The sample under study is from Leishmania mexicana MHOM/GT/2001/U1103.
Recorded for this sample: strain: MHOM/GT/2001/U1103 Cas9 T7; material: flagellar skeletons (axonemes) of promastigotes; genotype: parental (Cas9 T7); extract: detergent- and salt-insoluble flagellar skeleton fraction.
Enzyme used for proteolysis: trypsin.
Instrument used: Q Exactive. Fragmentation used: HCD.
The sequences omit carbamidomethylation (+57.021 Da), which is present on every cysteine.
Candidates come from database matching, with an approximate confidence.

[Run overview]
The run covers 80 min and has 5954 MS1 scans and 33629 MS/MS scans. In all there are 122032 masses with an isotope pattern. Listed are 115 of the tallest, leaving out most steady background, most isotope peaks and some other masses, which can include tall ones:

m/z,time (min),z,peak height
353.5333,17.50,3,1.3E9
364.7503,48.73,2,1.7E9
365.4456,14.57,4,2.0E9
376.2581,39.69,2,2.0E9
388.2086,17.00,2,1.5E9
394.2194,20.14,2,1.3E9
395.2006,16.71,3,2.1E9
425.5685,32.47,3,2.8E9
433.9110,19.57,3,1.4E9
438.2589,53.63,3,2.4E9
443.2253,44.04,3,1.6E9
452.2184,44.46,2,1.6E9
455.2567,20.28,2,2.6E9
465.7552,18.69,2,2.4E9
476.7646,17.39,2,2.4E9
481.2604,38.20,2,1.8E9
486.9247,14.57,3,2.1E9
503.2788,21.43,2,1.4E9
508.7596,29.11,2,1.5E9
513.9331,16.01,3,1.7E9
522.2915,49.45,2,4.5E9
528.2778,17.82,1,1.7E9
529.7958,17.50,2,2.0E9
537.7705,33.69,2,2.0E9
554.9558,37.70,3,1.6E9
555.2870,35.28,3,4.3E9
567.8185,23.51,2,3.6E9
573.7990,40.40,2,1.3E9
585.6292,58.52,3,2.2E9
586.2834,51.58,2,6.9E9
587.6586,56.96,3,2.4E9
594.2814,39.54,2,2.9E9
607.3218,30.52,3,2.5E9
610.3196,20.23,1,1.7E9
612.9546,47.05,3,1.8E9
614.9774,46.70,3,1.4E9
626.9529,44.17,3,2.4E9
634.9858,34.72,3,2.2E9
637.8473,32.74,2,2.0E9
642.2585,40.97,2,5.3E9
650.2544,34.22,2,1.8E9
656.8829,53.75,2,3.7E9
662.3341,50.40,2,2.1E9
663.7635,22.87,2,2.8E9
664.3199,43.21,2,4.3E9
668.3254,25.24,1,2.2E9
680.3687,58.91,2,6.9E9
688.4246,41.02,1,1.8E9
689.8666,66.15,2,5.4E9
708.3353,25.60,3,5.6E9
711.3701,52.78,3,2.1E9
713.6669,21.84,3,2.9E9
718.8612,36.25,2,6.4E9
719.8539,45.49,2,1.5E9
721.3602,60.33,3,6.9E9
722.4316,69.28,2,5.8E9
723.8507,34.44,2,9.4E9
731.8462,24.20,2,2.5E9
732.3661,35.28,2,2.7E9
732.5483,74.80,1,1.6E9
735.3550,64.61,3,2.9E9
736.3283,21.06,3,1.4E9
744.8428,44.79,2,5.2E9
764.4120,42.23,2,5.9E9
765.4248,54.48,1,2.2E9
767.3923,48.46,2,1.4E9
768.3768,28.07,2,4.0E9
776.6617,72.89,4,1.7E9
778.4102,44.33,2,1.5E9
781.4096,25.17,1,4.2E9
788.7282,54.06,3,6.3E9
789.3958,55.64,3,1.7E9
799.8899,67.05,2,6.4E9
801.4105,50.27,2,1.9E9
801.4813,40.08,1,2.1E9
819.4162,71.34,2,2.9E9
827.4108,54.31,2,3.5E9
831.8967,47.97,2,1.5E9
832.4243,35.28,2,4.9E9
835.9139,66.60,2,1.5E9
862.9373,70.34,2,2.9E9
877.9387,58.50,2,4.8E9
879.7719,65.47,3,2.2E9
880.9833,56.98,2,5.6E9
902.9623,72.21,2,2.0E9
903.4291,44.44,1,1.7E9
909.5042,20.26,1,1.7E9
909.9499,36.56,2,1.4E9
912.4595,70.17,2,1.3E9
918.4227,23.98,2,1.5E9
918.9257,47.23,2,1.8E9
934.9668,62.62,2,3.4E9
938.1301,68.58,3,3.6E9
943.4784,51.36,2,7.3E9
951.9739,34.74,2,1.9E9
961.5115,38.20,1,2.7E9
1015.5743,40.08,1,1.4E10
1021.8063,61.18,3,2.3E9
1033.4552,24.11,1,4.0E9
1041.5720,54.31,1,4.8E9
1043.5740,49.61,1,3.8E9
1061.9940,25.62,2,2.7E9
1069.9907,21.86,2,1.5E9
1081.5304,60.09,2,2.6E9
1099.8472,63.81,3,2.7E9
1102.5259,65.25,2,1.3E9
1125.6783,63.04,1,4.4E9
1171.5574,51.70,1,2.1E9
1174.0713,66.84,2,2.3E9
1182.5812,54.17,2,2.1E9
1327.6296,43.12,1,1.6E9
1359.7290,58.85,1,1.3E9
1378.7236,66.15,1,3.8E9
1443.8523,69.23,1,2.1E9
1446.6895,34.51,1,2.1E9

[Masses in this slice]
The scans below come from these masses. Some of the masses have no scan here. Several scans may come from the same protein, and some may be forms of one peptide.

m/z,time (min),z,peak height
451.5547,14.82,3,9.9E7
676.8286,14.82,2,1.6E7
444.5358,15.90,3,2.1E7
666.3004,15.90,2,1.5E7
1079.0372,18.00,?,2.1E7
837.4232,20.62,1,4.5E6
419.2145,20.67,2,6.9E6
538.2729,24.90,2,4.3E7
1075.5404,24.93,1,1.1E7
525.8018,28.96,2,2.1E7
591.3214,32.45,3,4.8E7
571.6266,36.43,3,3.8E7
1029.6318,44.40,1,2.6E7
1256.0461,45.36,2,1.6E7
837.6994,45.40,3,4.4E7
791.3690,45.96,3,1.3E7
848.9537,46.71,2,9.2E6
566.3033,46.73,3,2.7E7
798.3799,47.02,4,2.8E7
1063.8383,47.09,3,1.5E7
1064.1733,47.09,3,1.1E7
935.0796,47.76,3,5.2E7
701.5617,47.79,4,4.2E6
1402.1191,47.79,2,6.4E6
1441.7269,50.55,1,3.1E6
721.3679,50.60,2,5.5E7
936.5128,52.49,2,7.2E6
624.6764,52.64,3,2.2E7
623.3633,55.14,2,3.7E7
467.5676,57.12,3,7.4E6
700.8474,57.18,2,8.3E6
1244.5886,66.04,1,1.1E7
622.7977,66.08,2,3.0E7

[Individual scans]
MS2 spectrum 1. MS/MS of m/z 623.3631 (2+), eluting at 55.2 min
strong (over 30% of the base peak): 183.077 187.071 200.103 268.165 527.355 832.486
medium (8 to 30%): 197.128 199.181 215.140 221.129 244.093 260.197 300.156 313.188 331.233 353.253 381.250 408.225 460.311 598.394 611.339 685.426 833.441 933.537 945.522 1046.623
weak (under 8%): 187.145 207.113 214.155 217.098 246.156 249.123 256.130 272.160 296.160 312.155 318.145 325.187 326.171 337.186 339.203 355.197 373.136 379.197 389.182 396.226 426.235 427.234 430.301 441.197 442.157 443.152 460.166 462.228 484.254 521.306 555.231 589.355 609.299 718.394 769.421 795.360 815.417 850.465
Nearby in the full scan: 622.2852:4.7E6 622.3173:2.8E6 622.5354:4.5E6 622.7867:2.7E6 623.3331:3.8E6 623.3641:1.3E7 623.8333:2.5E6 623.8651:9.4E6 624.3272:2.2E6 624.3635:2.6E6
Rank 1: AQLTFSAPVALK
Confidence: 99%
Protein: DUF4139 domain-containing protein (LMXM_29_0930, E9B0M2)
Assignments:
ion	m/z
b2	200.103
y5	527.355
int APV	268.165
b2-NH3	183.077
y8	832.486
y7	685.426
y3	331.233
y9	933.537
int PV	197.128
y6	598.394
y2	260.197
int PVAL	381.250
y10	1046.623
int TF-CO	221.129
int LT	215.140
b3	313.188
int APVA	339.203
int TF	249.123
int SAPV	355.197
int LT-CO	187.145
b4-H2O	396.226
int SAP	256.130
y4	430.301
b3-NH3	296.160

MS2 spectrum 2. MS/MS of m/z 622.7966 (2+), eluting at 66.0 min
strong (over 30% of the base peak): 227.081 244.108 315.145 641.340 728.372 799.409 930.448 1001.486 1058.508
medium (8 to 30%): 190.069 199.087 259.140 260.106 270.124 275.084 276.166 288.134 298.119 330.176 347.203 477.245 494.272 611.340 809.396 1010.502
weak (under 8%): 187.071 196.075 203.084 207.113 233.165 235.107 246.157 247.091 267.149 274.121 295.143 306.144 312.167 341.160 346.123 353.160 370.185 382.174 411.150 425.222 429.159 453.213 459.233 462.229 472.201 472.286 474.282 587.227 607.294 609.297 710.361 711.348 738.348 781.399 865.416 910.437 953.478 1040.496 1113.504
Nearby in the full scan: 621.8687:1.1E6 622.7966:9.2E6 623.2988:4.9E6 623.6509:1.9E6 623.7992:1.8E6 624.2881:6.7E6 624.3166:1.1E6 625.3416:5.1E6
Rank 1: WGAMASFFATR
Confidence: 99%
Protein: DUF4139 domain-containing protein (LMXM_29_0930, E9B0M2)
Assignments:
ion	m/z
y10	1058.508
y7	799.409
b2	244.108
y6	728.372
y8	930.448
b3	315.145
y9	1001.486
y5	641.340
y4	494.272
y2-NH3	259.140
y3	347.203
y3-NH3	330.176
int ASF-H2O	288.134
y2	276.166
y4-NH3	477.245
int GAM	260.106
int ASFF	453.213
int SF	235.107
int SFF	382.174
int AM	203.084
y6-H2O	710.361
y7-H2O	781.399
int SF-CO	207.113
y10-H2O	1040.496
y6-NH3	711.348
int ASF	306.144
int FF	295.143
int FF-CO	267.149
y5-H2O^2	312.167
int AMA	274.121

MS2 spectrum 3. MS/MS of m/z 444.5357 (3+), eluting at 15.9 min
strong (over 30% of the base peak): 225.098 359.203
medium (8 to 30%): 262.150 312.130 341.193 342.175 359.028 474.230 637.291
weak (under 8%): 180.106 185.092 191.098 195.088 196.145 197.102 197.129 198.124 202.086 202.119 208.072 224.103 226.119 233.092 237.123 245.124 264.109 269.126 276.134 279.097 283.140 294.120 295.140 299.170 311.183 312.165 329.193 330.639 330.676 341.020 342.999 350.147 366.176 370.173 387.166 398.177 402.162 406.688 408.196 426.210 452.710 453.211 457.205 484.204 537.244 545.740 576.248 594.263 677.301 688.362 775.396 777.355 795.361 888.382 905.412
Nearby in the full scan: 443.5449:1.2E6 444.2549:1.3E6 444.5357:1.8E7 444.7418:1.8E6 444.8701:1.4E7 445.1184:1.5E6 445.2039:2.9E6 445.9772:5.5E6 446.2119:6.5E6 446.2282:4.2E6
Rank 1: SHSPQGTYDPSR
Confidence: 99%
Protein: BILBO1 N-terminal domain-containing protein (LMXM_28_1250, E9AZU4)
Assignments:
ion	m/z
y3	359.203
b2	225.098
b3	312.130
y4	474.230
y5	637.291
y3-NH3	342.175
y2	262.150
y3-H2O	341.193
b3-H2O	294.120
y7	795.361
int SP	185.092
y2-NH3	245.124
y7-H2O	777.355
y3^2	180.106
b7-H2O	677.301
int PQ	226.119
y8-H2O^2	453.211
y10-NH3^2	545.740
b6	594.263
a2	197.102
int YD	279.097
b5	537.244
int PQG	283.140
b5^2	269.126
b6-H2O	576.248
y4-NH3	457.205
int SPQG	370.173
y8-H2O	905.412
int PQ-CO	198.124

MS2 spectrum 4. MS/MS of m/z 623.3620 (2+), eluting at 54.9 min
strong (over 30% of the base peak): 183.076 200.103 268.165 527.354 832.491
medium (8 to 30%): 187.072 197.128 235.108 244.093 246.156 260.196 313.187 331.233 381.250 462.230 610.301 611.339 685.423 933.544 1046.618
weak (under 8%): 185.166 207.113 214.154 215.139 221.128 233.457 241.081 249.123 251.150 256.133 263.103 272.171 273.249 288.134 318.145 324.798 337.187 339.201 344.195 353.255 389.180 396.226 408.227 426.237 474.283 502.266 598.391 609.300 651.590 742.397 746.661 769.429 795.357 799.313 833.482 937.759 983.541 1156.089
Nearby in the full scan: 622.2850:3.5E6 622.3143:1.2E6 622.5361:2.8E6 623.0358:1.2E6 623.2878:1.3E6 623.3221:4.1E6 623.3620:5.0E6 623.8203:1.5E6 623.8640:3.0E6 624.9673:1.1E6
The same precursor as scan 1 and at about the same time. The peaks in common include scan 1's y2, y3, y5, y6, y7, y8, y9 and y10.
Rank 1: AQLTFSAPVALK
Confidence: 99%
Protein: DUF4139 domain-containing protein (LMXM_29_0930, E9B0M2)
Assignments:
ion	m/z
b2	200.103
y5	527.354
b2-NH3	183.076
int APV	268.165
y8	832.491
y9	933.544
int PV	197.128
y7	685.423
y3	331.233
int PVAL	381.250
int FS	235.108
b3	313.187
y10	1046.618
y2	260.196
y6	598.391
int APVA	339.201
int LT	215.139
int TF-CO	221.128
int TF	249.123
b4-H2O	396.226
int FS-CO	207.113

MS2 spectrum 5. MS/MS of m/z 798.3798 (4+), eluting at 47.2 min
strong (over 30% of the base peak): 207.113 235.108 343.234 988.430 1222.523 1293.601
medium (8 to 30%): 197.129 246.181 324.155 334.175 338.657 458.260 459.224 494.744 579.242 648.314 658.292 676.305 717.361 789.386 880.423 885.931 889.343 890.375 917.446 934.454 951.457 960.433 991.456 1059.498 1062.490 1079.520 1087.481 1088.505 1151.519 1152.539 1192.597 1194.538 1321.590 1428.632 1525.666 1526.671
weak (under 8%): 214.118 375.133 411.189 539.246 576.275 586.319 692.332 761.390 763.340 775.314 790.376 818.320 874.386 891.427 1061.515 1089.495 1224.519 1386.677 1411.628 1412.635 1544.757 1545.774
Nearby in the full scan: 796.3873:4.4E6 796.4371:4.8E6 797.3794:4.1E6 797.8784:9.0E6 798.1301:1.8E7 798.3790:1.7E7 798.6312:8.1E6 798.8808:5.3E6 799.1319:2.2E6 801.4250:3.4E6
Rank 1: SFVNSAGRGDCAVPPESAGHLQAYMQDPVK with an M+2 precursor
Confidence: 99%
Protein: DUF4139 domain-containing protein (LMXM_29_0930, E9B0M2)
Assignments:
ion	m/z
a2	207.113
y3	343.234
b2	235.108
a13	1293.601
b12	1222.523
y17^2	934.454
y8	951.457
a12	1194.538
b13	1321.590
y9	1079.520
b10	991.456
y7	880.423
y10	1192.597
y6	717.361
y4	458.260
int VP	197.129
int PPE	324.155
y9-NH3	1062.490
y16^2	885.931
b3	334.175
y2	246.181
int VN	214.118
y12	1386.677
y5	586.319
int PPESAG	539.246
int MQD	375.133
y9-H2O	1061.515
y14	1544.757
int PPES	411.189

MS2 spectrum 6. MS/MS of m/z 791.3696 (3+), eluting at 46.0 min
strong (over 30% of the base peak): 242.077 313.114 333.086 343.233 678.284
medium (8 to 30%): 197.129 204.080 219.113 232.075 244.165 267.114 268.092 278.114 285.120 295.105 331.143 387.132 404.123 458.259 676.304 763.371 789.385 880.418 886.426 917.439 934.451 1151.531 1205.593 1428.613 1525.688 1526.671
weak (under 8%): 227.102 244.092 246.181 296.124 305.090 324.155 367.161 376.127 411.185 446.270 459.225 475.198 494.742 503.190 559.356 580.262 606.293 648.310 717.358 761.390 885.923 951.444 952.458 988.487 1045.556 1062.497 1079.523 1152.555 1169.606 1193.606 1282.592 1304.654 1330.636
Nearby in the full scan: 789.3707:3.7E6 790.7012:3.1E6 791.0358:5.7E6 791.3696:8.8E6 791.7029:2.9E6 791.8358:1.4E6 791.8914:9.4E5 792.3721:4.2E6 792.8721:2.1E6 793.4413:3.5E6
Rank 1: GDCAVPPESAGHLQAYMQDPVK with an M+2 precursor
Confidence: 99%
Protein: DUF4139 domain-containing protein (LMXM_29_0930, E9B0M2)
Assignments:
ion	m/z
y3	343.233
b3	333.086
b4	404.123
y17^2	934.451
y16^2 13C	886.426
y7	880.418
int CAV	331.143
y4	458.259
int PPE	324.155
y2	246.181
y9	1079.523
b5	503.190
a5	475.198
a4	376.127
a3	305.090
int PPES	411.185
y16^2	885.923
y9-NH3	1062.497
y6	717.358

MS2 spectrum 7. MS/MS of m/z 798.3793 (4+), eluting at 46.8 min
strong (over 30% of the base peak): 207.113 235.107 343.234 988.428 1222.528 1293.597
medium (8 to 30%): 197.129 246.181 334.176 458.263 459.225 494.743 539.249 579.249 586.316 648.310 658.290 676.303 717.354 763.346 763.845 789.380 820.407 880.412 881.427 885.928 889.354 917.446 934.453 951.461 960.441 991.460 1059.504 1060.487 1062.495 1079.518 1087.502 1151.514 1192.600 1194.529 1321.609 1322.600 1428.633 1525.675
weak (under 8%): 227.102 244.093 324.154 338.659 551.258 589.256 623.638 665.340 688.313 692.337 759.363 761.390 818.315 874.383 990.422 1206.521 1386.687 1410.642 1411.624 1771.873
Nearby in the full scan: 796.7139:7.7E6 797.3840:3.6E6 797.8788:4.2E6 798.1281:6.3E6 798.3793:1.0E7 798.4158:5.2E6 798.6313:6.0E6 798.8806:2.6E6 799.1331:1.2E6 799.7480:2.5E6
Rank 1: SFVNSAGRGDCAVPPESAGHLQAYMQDPVK with an M+2 precursor
Confidence: 99%
Protein: DUF4139 domain-containing protein (LMXM_29_0930, E9B0M2)
Assignments:
ion	m/z
a2	207.113
y3	343.234
b2	235.107
a13	1293.597
b12	1222.528
y17^2	934.453
a12	1194.529
y8	951.461
b13	1321.609
y10	1192.600
y6	717.354
y4	458.263
b10	991.460
y9	1079.518
y9-NH3	1062.495
y16^2	885.928
int VP	197.129
b3	334.176
int PPESAG	539.249
y5	586.316
y2	246.181
int PESAGH	579.249
y12	1386.687
int PPE	324.154
int PE	227.102
y11^2	665.340
b6-NH3	589.256
int QD	244.093

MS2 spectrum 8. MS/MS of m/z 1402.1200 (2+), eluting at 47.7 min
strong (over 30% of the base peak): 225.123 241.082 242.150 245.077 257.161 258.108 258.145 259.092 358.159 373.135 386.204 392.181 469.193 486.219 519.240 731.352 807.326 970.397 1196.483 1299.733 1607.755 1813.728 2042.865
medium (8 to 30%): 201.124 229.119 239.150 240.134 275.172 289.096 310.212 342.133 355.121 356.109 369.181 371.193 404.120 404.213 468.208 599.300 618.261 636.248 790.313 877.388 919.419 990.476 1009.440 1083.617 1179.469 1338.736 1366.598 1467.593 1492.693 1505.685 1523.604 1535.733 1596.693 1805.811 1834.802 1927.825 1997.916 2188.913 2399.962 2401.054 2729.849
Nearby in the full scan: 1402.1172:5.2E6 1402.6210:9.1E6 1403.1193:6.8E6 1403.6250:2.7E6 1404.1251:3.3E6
Rank 1: LQEDLYDISMQRDPEYCQDEQK
Confidence: 99%
Protein: BILBO1 N-terminal domain-containing protein (LMXM_28_1250, E9AZU4)
Assignments:
ion	m/z
b13	1607.755
b2	242.150
y9	1196.483
y2-NH3	258.145
b4	486.219
y3-H2O	386.204
int QED	373.135
y6	807.326
y14	1813.728
y4	519.240
y7	970.397
y2-H2O	257.161
b4-NH3	469.193
int ED	245.077
int QE	258.108
int EDL	358.159
int DLY	392.181
b2-NH3	225.123
b5	599.300
y2	275.172
b12	1492.693
y3	404.213
b4-H2O	468.208
b7	877.388
int IS	201.124
int CQ	289.096
y6-NH3	790.313
y9-NH3	1179.469
int QED-H2O	355.121
y11	1467.593
b8	990.476
b3	371.193
int CQD	404.120
int DL	229.119

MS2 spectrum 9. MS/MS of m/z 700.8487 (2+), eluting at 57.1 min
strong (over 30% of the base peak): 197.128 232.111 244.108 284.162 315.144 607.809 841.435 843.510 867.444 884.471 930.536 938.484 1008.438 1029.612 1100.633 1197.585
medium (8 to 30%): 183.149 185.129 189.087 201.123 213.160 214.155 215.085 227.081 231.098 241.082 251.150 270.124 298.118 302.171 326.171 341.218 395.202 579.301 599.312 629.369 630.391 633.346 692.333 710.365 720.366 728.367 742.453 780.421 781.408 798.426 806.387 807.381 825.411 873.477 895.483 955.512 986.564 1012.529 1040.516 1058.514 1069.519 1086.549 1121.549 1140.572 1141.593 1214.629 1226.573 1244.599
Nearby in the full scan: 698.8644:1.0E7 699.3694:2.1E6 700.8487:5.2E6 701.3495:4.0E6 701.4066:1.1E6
Against scan 2, this peptide measures about 156.10 Da heavier. The peaks in common include that scan's b2 and b3. Moved by the same mass: scan 2's y6 to 884.471 (y7 here), y7 to 955.512 (y8 here), y8 to 1086.549 (y9 here), y10 to 1214.629 (y11 here).
Rank 1: WGAMASFFATRR
Confidence: 99%
Protein: DUF4139 domain-containing protein (LMXM_29_0930, E9B0M2)
Assignments:
ion	m/z
b3	315.144
b2	244.108
y8-NH3	938.484
y7-NH3	867.444
y11-NH3	1197.585
y7	884.471
y11^2	607.809
y5-NH3	633.346
y6-NH3	780.421
y9-NH3	1069.519
y8	955.512
y10-NH3	1140.572
precursor-NH3^2	692.333
y9	1086.549
b11	1226.573
y11	1214.629
y10^2	579.301
Apparently also in the isolation window: TSIAVSTIINQVR [z=2] - b2 189.087, b3 302.171, y5 629.369, y6 742.453, y7 843.510, y8 930.536, y9 1029.612

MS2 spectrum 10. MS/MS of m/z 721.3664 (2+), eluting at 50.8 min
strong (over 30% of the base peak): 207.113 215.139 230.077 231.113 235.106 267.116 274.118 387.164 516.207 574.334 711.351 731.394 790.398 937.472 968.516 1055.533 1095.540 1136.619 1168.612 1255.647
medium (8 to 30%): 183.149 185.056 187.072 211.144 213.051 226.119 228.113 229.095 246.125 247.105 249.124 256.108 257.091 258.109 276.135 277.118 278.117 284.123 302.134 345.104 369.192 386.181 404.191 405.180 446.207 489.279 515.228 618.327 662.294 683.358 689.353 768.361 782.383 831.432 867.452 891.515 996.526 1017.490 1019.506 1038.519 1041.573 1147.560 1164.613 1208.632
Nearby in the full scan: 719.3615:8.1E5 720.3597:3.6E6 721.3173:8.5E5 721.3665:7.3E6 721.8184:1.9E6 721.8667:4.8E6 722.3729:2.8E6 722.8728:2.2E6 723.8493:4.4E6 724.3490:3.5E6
Rank 1: WSISTRPPAPAMGA
Confidence: 99%
Protein: DUF4139 domain-containing protein (LMXM_29_0930, E9B0M2)
Assignments:
ion	m/z
y11	1055.533
y12	1168.612
y8	711.351
y13	1255.647
a11	1136.619
b2	274.118
y5	446.207
b9	996.526
b2-H2O	256.108
y3	278.117
y9	867.452
b11	1164.613
a2	246.125
b3-H2O	369.192

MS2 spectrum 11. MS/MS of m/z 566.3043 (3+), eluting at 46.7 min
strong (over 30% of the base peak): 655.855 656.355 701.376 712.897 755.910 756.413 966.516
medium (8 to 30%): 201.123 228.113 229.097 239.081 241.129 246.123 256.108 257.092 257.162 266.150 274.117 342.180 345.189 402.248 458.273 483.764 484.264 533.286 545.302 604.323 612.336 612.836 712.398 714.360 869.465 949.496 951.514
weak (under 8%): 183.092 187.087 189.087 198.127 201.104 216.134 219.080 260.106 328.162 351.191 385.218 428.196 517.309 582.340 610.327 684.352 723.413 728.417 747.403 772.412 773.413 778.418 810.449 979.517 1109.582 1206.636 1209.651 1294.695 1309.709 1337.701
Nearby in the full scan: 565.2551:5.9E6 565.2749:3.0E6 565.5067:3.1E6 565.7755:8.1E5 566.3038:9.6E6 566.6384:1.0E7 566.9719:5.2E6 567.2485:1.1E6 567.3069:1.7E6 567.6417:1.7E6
Relative to scan 10, this peptide measures about 255.17 Da heavier. The peaks in common include that scan's b2. Moved by the same mass: scan 10's y3 to 533.286 (y5 here), y5 to 701.376 (y7 here), y8 to 966.516 (y10 here).
Rank 1: WSISTRPPAPAMGAVR
Confidence: 99%
Protein: DUF4139 domain-containing protein (LMXM_29_0930, E9B0M2)
Assignments:
ion	m/z
y10	966.516
y15^2 13C	756.413
y15^2	755.910
y7	701.376
y14^2 13C	712.897
y13^2 13C	656.355
y13^2	655.855
y14^2	712.398
y9	869.465
y5	533.286
y6	604.323
int STR	345.189
int ISTR	458.273
y10^2	483.764
b2	274.117
y4	402.248
int SI	201.123
a2	246.123
y2-NH3	257.162
b6-NH3	714.360
y10-NH3	949.496
y12^2 13C	612.836
b2-H2O	256.108
int PPA	266.150
y12^2	612.336
y7^2	351.191
y15-NH3^2	747.403
int AMG	260.106
int PAMGA	428.196
y12-NH3	1206.636
y4-NH3	385.218
int ST	189.087
y8	772.412
y7-NH3	684.352

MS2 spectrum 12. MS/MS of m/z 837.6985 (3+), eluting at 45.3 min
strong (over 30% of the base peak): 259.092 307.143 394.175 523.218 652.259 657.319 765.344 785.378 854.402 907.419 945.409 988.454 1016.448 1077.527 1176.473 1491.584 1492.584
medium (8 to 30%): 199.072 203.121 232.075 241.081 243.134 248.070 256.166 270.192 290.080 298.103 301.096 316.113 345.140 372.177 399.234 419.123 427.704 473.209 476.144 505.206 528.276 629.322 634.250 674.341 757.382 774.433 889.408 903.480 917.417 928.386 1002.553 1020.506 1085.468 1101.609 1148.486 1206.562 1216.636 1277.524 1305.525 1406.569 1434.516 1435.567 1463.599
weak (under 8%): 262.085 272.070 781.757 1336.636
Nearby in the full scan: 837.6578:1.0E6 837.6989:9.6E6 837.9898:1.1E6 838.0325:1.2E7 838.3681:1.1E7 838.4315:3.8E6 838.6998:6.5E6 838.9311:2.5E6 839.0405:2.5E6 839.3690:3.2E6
Rank 1: RIEEEQCACEEGIAALEESCK
Confidence: 99%
Protein: DUF4139 domain-containing protein (LMXM_29_0930, E9B0M2)
Assignments:
ion	m/z
y8	907.419
b6	785.378
b8	1016.448
y3	394.175
b12 13C	1492.584
b12	1491.584
a8	988.454
y6	765.344
b5	657.319
y2	307.143
y5	652.259
y4	523.218
b7	945.409
y10	1077.527
b9	1176.473
int EE	259.092
b4	528.276
b3	399.234
int EE-H2O	241.081
int CE	290.080
y4-H2O	505.206
a7	917.417
y11	1206.562
int CEE	419.123
y5-H2O	634.250
b10	1305.525
int CA	232.075
a9	1148.486
a6	757.382
int CEEG	476.144
y9	1020.506
a10	1277.524
int EEG	316.113
int SC	248.070
b2	270.192
int IAA	256.166
int IE	243.134
b7^2	473.209
int IEE	372.177
y8-H2O	889.408
a5	629.322
b7-NH3	928.386
int EEG-H2O	298.103
int CE-H2O	272.070
int CE-CO	262.085
Apparently also in the isolation window: VMTQDVVEAVKEEAK [z=2] - y7 774.433, y8 903.480, y9 1002.553, y10 1101.609, y11 1216.636

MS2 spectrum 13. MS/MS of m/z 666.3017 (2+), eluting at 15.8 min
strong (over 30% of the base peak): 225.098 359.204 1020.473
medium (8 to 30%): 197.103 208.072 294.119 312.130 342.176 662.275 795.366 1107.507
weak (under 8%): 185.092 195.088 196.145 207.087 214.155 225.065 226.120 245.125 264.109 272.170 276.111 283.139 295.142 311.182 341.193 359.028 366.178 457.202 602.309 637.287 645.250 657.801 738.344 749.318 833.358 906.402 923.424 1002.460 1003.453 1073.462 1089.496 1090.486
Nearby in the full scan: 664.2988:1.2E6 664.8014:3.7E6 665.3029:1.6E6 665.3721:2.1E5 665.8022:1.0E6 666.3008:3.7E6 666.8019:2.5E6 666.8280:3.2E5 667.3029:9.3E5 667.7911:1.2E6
The same neutral mass as scan 3, at another charge and at about the same time. Recurring here: that scan's b2, b3, y3, y5 and y7.
Rank 1: SHSPQGTYDPSR
Confidence: 99%
Protein: BILBO1 N-terminal domain-containing protein (LMXM_28_1250, E9AZU4)
Assignments:
ion	m/z
y3	359.204
b2	225.098
y9	1020.473
b3	312.130
y10	1107.507
y7	795.366
int PQGTYD	662.275
y3-NH3	342.176
a2	197.103
b3-H2O	294.119
b2-H2O	207.087
int PQ	226.120
y3-H2O	341.193
y8	923.424
y10-H2O	1089.496
y10-NH3	1090.486
y8-NH3	906.402
y9-NH3	1003.453
y9-H2O	1002.460
y5	637.287
int SP	185.092
y2-NH3	245.125
y4-NH3	457.202
int PQG	283.139
y6	738.344

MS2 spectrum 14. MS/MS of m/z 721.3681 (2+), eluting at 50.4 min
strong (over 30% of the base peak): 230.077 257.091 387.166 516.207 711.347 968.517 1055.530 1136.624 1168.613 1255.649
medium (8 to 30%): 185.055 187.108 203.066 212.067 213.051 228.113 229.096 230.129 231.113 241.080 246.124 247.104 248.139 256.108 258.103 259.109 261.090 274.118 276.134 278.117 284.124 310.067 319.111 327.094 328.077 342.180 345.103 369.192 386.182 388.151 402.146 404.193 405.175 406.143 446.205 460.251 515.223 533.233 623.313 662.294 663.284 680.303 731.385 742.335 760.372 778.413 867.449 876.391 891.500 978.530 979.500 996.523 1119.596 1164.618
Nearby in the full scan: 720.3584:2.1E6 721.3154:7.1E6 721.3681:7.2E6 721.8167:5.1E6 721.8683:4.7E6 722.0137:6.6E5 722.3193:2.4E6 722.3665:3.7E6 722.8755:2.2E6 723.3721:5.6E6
The same precursor as scan 10 and at about the same time. The peaks in common include that scan's b11, y3, y5, y8, y9, y11, y12 and y13.
Rank 1: WSISTRPPAPAMGA
Confidence: 99%
Protein: DUF4139 domain-containing protein (LMXM_29_0930, E9B0M2)
Assignments:
ion	m/z
y11	1055.530
y13	1255.649
y12	1168.613
y8	711.347
a11	1136.624
b2-H2O	256.108
b2	274.118
y5	446.205
b9	996.523
b6	731.385
y3	278.117
b9-NH3	979.500
b11	1164.618
b3-H2O	369.192
y9	867.449
a2	246.124

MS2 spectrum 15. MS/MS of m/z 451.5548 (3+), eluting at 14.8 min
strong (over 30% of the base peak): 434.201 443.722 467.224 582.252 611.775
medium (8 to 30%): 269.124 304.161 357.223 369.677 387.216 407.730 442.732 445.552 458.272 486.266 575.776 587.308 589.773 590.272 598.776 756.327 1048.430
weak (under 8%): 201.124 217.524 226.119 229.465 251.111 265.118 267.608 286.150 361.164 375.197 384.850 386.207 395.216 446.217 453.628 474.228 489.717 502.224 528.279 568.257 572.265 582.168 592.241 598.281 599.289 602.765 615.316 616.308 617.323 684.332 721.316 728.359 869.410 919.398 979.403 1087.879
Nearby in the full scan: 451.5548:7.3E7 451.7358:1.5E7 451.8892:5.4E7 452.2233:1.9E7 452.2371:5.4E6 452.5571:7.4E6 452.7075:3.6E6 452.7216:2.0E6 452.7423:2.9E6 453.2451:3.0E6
Rank 1: LSREERDYER
Confidence: 99%
Protein: BILBO1 N-terminal domain-containing protein (LMXM_28_1250, E9AZU4)
Assignments:
ion	m/z
y9-NH3^2	611.775
y3	467.224
y6^2	434.201
y4	582.252
b7^2	443.722
a4	458.272
precursor-H2O^3	445.552
y2	304.161
b9^2 13C	590.272
y5^2	369.677
b3	357.223
b4	486.266
b9^2	589.773
b7-NH3	869.410
y2-H2O	286.150
y8-NH3^2	568.257
y7-NH3	979.403
b5-NH3	598.281
y7-H2O^2	489.717
y5-NH3	721.316
b6^2	386.207
y8^3	384.850
y5-NH3^2	361.164
b2	201.124
int SREE	502.224

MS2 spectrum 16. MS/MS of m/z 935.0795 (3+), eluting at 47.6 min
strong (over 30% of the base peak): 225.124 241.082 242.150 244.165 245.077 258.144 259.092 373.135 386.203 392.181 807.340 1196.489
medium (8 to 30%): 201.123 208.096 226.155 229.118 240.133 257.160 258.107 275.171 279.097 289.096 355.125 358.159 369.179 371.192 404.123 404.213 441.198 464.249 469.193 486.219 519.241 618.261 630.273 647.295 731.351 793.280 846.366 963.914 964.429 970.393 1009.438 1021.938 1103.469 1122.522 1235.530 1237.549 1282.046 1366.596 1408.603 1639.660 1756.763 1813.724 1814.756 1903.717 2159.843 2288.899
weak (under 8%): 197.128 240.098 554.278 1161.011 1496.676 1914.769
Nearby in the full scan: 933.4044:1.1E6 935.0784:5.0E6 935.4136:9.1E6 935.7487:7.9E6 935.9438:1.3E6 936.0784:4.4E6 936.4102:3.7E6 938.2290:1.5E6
The same neutral mass as scan 8, in a different charge state and at about the same time. Shared peaks include that scan's b2, b3, b4, y2, y3, y4, y7 and y9.
Rank 1: LQEDLYDISMQRDPEYCQDEQK
Confidence: 99%
Protein: BILBO1 N-terminal domain-containing protein (LMXM_28_1250, E9AZU4)
Assignments:
ion	m/z
b2	242.150
y9	1196.489
b2-NH3	225.124
y3-H2O	386.203
y2-NH3	258.144
int QED	373.135
int DLY	392.181
int QED-H2O	355.125
y3	404.213
int EDL	358.159
b4-NH3	469.193
y2	275.171
y2-H2O	257.160
b4	486.219
y4	519.241
y7	970.393
b3	371.192
y5	647.295
int CQD	404.123
int PEYCQD	793.280
y15^2	963.914
y5-NH3	630.273

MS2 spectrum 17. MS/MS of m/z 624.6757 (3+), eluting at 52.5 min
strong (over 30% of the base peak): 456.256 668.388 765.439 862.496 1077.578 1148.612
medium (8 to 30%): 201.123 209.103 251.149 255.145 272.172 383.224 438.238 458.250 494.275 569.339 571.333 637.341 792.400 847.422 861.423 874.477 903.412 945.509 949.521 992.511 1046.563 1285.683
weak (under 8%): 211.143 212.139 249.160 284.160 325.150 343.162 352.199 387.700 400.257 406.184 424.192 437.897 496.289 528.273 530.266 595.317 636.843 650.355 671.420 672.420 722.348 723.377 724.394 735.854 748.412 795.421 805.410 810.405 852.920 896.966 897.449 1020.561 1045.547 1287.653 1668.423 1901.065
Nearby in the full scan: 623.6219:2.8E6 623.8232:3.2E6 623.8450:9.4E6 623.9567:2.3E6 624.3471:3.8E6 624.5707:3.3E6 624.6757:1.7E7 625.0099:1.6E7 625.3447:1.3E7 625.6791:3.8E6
Rank 1: LSTATLHAGASPPPLWPR
Confidence: 99%
Protein: DUF4139 domain-containing protein (LMXM_29_0930, E9B0M2)
Assignments:
ion	m/z
y5	668.388
y6	765.439
y10	1077.578
y7	862.496
y11	1148.612
y2	272.172
b2	201.123
y6^2	383.224
y2-NH3	255.145
b11-H2O	992.511
y12	1285.683
y8	949.521
y3	458.250
int PPLW	494.275
y4	571.333
int HA	209.103
int LH	251.149
y9	1020.561
y6-NH3	748.412
int PL	211.143
b3-H2O	284.160
int TLH	352.199
b7	724.394

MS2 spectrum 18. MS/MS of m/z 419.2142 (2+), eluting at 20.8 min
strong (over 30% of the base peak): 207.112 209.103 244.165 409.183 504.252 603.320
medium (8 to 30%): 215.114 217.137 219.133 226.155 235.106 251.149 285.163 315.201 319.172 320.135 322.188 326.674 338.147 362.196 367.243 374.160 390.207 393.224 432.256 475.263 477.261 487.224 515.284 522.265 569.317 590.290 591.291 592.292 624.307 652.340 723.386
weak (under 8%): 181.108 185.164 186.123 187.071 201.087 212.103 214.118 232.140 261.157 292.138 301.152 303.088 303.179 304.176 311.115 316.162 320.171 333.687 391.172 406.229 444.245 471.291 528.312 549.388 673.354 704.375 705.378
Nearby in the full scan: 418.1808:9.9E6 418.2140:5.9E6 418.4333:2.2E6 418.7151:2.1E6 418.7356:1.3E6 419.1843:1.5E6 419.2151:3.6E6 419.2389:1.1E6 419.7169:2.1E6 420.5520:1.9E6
Rank 1: SFVNSAGR
Confidence: 99%
Protein: DUF4139 domain-containing protein (LMXM_29_0930, E9B0M2)
Assignments:
ion	m/z
a2	207.112
y6	603.320
y5	504.252
y5-NH3	487.224
b2	235.106
y4	390.207
y2-NH3	215.114
int VNS	301.152
y3	303.179
y2	232.140
b3-H2O	316.162

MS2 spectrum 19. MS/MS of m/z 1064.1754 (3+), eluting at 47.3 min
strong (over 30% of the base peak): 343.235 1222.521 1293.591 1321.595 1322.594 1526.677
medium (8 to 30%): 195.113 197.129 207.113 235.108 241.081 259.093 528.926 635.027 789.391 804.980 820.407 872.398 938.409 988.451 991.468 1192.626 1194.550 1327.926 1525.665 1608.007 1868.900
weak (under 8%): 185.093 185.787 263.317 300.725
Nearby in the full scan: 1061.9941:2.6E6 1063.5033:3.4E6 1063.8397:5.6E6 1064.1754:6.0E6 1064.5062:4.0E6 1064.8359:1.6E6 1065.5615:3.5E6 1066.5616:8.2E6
Rank 1: SFVNSAGRGDCAVPPESAGHLQAYMQDPVK with an M+2 precursor
Confidence: 60%
Protein: DUF4139 domain-containing protein (LMXM_29_0930, E9B0M2), if the peptide is right
Assignments:
ion	m/z
b13 13C	1322.594
b25-NH3^2	1293.591
b13	1321.595
y3	343.235
b12	1222.521
a2	207.113
b10	991.468
b2	235.108
y10	1192.626
int VP	197.129
int PP	195.113

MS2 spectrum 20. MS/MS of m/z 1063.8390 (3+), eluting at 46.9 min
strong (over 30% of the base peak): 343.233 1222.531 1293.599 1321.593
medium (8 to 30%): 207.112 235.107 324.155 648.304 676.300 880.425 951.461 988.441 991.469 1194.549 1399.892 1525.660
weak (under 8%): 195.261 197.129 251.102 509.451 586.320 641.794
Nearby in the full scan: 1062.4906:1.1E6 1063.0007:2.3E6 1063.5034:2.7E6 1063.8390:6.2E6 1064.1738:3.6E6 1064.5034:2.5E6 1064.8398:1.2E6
Rank 1: SFVNSAGRGDCAVPPESAGHLQAYMQDPVK with an M+1 precursor
Confidence: 90%
Protein: DUF4139 domain-containing protein (LMXM_29_0930, E9B0M2)
Assignments:
ion	m/z
b13	1321.593
b25-NH3^2	1293.599
y3	343.233
b12	1222.531
a2	207.112
y7	880.425
int PPE	324.155
b2	235.107
b10	991.469
y8	951.461
int VP	197.129
y5	586.320

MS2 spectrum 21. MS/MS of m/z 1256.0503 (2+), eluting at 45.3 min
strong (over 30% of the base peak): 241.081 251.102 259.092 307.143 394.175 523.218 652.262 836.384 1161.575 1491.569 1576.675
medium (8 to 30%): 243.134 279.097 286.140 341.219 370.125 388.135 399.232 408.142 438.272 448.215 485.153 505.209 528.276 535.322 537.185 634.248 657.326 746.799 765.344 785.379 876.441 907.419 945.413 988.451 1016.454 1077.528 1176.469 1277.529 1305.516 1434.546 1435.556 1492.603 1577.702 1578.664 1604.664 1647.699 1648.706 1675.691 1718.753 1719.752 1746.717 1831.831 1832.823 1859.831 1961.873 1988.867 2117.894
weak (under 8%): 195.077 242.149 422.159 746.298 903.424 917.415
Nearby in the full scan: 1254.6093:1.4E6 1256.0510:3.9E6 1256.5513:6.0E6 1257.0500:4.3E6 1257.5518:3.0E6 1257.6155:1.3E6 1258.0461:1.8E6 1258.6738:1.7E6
The same neutral mass as scan 12, at another charge and at about the same time. Shared peaks include scan 12's b12, y2, y3, y4, y5, y6, y8 and y10.
Rank 1: RIEEEQCACEEGIAALEESCK
Confidence: 99%
Protein: DUF4139 domain-containing protein (LMXM_29_0930, E9B0M2)
Assignments:
ion	m/z
int EE	259.092
y3	394.175
y2	307.143
y4	523.218
int EE-H2O	241.081
b12	1491.569
a13	1576.675
y5	652.262
y7	836.384
y8	907.419
y6	765.344
b11 13C	1435.556
b8	1016.454
a16 13C	1832.823
b13	1604.664
b15	1746.717
b14	1675.691
b7	945.413
a14 13C	1648.706
b5	657.326
y4-H2O	505.209
b16	1859.831
a15 13C	1719.752
y5-H2O	634.248
b6	785.379
a16	1831.831
a14	1647.699
a8	988.451
b11	1434.546
b10	1305.516
a15	1718.753
y10	1077.528
b4	528.276
b3	399.232
b9	1176.469
b18	2117.894
b17	1988.867
int IE	243.134
int EEE-H2O	370.125
int EEE	388.135
a10	1277.529
int GIA	242.149
b12^2	746.298
a7	917.415

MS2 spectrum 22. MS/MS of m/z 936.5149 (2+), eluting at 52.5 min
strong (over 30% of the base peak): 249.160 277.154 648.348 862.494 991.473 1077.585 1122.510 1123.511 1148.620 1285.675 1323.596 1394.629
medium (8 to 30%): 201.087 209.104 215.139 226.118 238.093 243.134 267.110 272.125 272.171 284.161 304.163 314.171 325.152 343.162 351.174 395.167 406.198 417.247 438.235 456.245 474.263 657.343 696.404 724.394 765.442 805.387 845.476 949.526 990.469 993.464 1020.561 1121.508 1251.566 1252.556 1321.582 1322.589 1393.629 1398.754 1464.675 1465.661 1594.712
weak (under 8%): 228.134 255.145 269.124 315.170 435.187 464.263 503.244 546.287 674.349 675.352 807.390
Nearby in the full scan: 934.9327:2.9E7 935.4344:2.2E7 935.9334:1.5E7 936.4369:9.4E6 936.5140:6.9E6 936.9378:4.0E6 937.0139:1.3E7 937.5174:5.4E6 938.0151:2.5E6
Same neutral mass as scan 17, at another charge and at about the same time. Recurring here: scan 17's y2, y6, y7, y8, y9, y10, y11 and y12.
Rank 1: LSTATLHAGASPPPLWPR
Confidence: 99%
Protein: DUF4139 domain-containing protein (LMXM_29_0930, E9B0M2)
Assignments:
ion	m/z
y10	1077.585
y11	1148.620
y12	1285.675
y7	862.494
y8	949.526
y2	272.171
y9	1020.561
b5-H2O	456.245
y7-NH3	845.476
y6	765.442
b7	724.394
a7	696.404
b3-H2O	284.161
y13	1398.754
y2-NH3	255.145
Apparently also in the isolation window: YIEAAAEMGQMQELER [z=2] - b2 277.154, y2 304.163, b3 406.198, y3 417.247, y4 546.287, y5 674.349, y6 805.387, y8 990.469, y9 1121.508, y11 1321.582

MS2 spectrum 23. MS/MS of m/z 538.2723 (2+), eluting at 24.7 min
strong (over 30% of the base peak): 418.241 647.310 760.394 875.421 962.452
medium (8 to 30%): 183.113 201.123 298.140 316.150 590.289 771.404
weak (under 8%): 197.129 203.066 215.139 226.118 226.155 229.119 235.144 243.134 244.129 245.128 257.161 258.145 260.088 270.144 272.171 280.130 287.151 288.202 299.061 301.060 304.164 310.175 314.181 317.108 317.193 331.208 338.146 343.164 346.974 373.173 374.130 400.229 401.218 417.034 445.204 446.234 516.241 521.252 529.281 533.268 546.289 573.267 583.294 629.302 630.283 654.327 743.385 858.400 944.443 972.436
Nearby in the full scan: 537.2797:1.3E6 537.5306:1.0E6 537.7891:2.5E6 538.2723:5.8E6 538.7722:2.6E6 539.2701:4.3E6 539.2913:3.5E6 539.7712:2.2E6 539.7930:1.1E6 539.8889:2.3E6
Rank 1: LSDLGGDSGVR
Confidence: 99%
Protein: DUF4139 domain-containing protein (LMXM_29_0930, E9B0M2)
Assignments:
ion	m/z
y7	647.310
y4	418.241
y8	760.394
y9	875.421
y10	962.452
b3-H2O	298.140
b2	201.123
b3	316.150
y6	590.289
b2-H2O	183.113
y10-H2O	944.443
y7-NH3	630.283
int SGV-H2O	226.118
int SD	203.066
y3-NH3	314.181
y4-NH3	401.218
y5	533.268
y2-NH3	257.161
int DL	229.119
y3	331.208
y9-NH3	858.400
int GGDS	317.108
y7-H2O	629.302
y4-H2O	400.229
y5-NH3	516.241
y6-NH3	573.267
int GDS	260.088
int SDLG	373.173
int SGV	244.129

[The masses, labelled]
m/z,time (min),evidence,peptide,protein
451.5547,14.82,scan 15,LSREERDYER,BILBO1 N-terminal domain-containing protein (E9AZU4)
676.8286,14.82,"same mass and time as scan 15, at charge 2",LSREERDYER,BILBO1 N-terminal domain-containing protein (E9AZU4)
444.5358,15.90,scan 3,SHSPQGTYDPSR,BILBO1 N-terminal domain-containing protein (E9AZU4)
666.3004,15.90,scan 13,SHSPQGTYDPSR,BILBO1 N-terminal domain-containing protein (E9AZU4)
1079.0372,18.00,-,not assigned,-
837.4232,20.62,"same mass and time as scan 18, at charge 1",SFVNSAGR,DUF4139 domain-containing protein (E9B0M2)
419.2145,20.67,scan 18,SFVNSAGR,DUF4139 domain-containing protein (E9B0M2)
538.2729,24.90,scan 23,LSDLGGDSGVR,DUF4139 domain-containing protein (E9B0M2)
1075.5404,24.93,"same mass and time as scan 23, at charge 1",LSDLGGDSGVR,DUF4139 domain-containing protein (E9B0M2)
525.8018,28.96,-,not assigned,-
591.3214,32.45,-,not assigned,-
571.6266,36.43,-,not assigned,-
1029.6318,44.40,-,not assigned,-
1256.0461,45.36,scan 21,RIEEEQCACEEGIAALEESCK,DUF4139 domain-containing protein (E9B0M2)
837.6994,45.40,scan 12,RIEEEQCACEEGIAALEESCK,DUF4139 domain-containing protein (E9B0M2)
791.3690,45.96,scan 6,GDCAVPPESAGHLQAYMQDPVK with an M+2 precursor,DUF4139 domain-containing protein (E9B0M2)
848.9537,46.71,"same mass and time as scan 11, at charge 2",WSISTRPPAPAMGAVR,DUF4139 domain-containing protein (E9B0M2)
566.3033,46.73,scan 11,WSISTRPPAPAMGAVR,DUF4139 domain-containing protein (E9B0M2)
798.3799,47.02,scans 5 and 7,SFVNSAGRGDCAVPPESAGHLQAYMQDPVK with an M+2 precursor,DUF4139 domain-containing protein (E9B0M2)
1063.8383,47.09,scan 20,SFVNSAGRGDCAVPPESAGHLQAYMQDPVK with an M+1 precursor,DUF4139 domain-containing protein (E9B0M2)
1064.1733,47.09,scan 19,SFVNSAGRGDCAVPPESAGHLQAYMQDPVK with an M+2 precursor (uncertain),"DUF4139 domain-containing protein (E9B0M2), if the peptide is right"
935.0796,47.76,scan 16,LQEDLYDISMQRDPEYCQDEQK,BILBO1 N-terminal domain-containing protein (E9AZU4)
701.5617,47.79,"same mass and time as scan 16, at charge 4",LQEDLYDISMQRDPEYCQDEQK,BILBO1 N-terminal domain-containing protein (E9AZU4)
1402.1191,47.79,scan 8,LQEDLYDISMQRDPEYCQDEQK,BILBO1 N-terminal domain-containing protein (E9AZU4)
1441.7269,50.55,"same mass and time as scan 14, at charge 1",WSISTRPPAPAMGA,DUF4139 domain-containing protein (E9B0M2)
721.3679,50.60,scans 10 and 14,WSISTRPPAPAMGA,DUF4139 domain-containing protein (E9B0M2)
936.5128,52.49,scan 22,LSTATLHAGASPPPLWPR,DUF4139 domain-containing protein (E9B0M2)
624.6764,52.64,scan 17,LSTATLHAGASPPPLWPR,DUF4139 domain-containing protein (E9B0M2)
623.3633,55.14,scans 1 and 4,AQLTFSAPVALK,DUF4139 domain-containing protein (E9B0M2)
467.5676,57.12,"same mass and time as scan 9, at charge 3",WGAMASFFATRR,DUF4139 domain-containing protein (E9B0M2)
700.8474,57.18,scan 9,WGAMASFFATRR,DUF4139 domain-containing protein (E9B0M2)
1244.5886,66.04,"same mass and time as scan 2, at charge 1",WGAMASFFATR,DUF4139 domain-containing protein (E9B0M2)
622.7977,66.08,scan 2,WGAMASFFATR,DUF4139 domain-containing protein (E9B0M2)

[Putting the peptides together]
- Scans 1, 2, 4, 5, 6, 7, 9, 10, 11, 12, 14, 17, 18, 20, 21, 22 and 23: 11 peptides of DUF4139 domain-containing protein (LMXM_29_0930, E9B0M2). These scans cover residues 20-31, 99-119, 126-167, 195-205 and 279-312 of its 578 residues. Scan 19 may belong here too.
- Scans 3, 8, 13, 15 and 16: 3 peptides of BILBO1 N-terminal domain-containing protein (LMXM_28_1250, E9AZU4). These scans cover residues 359-380, 395-404 and 422-433 of its 438 residues.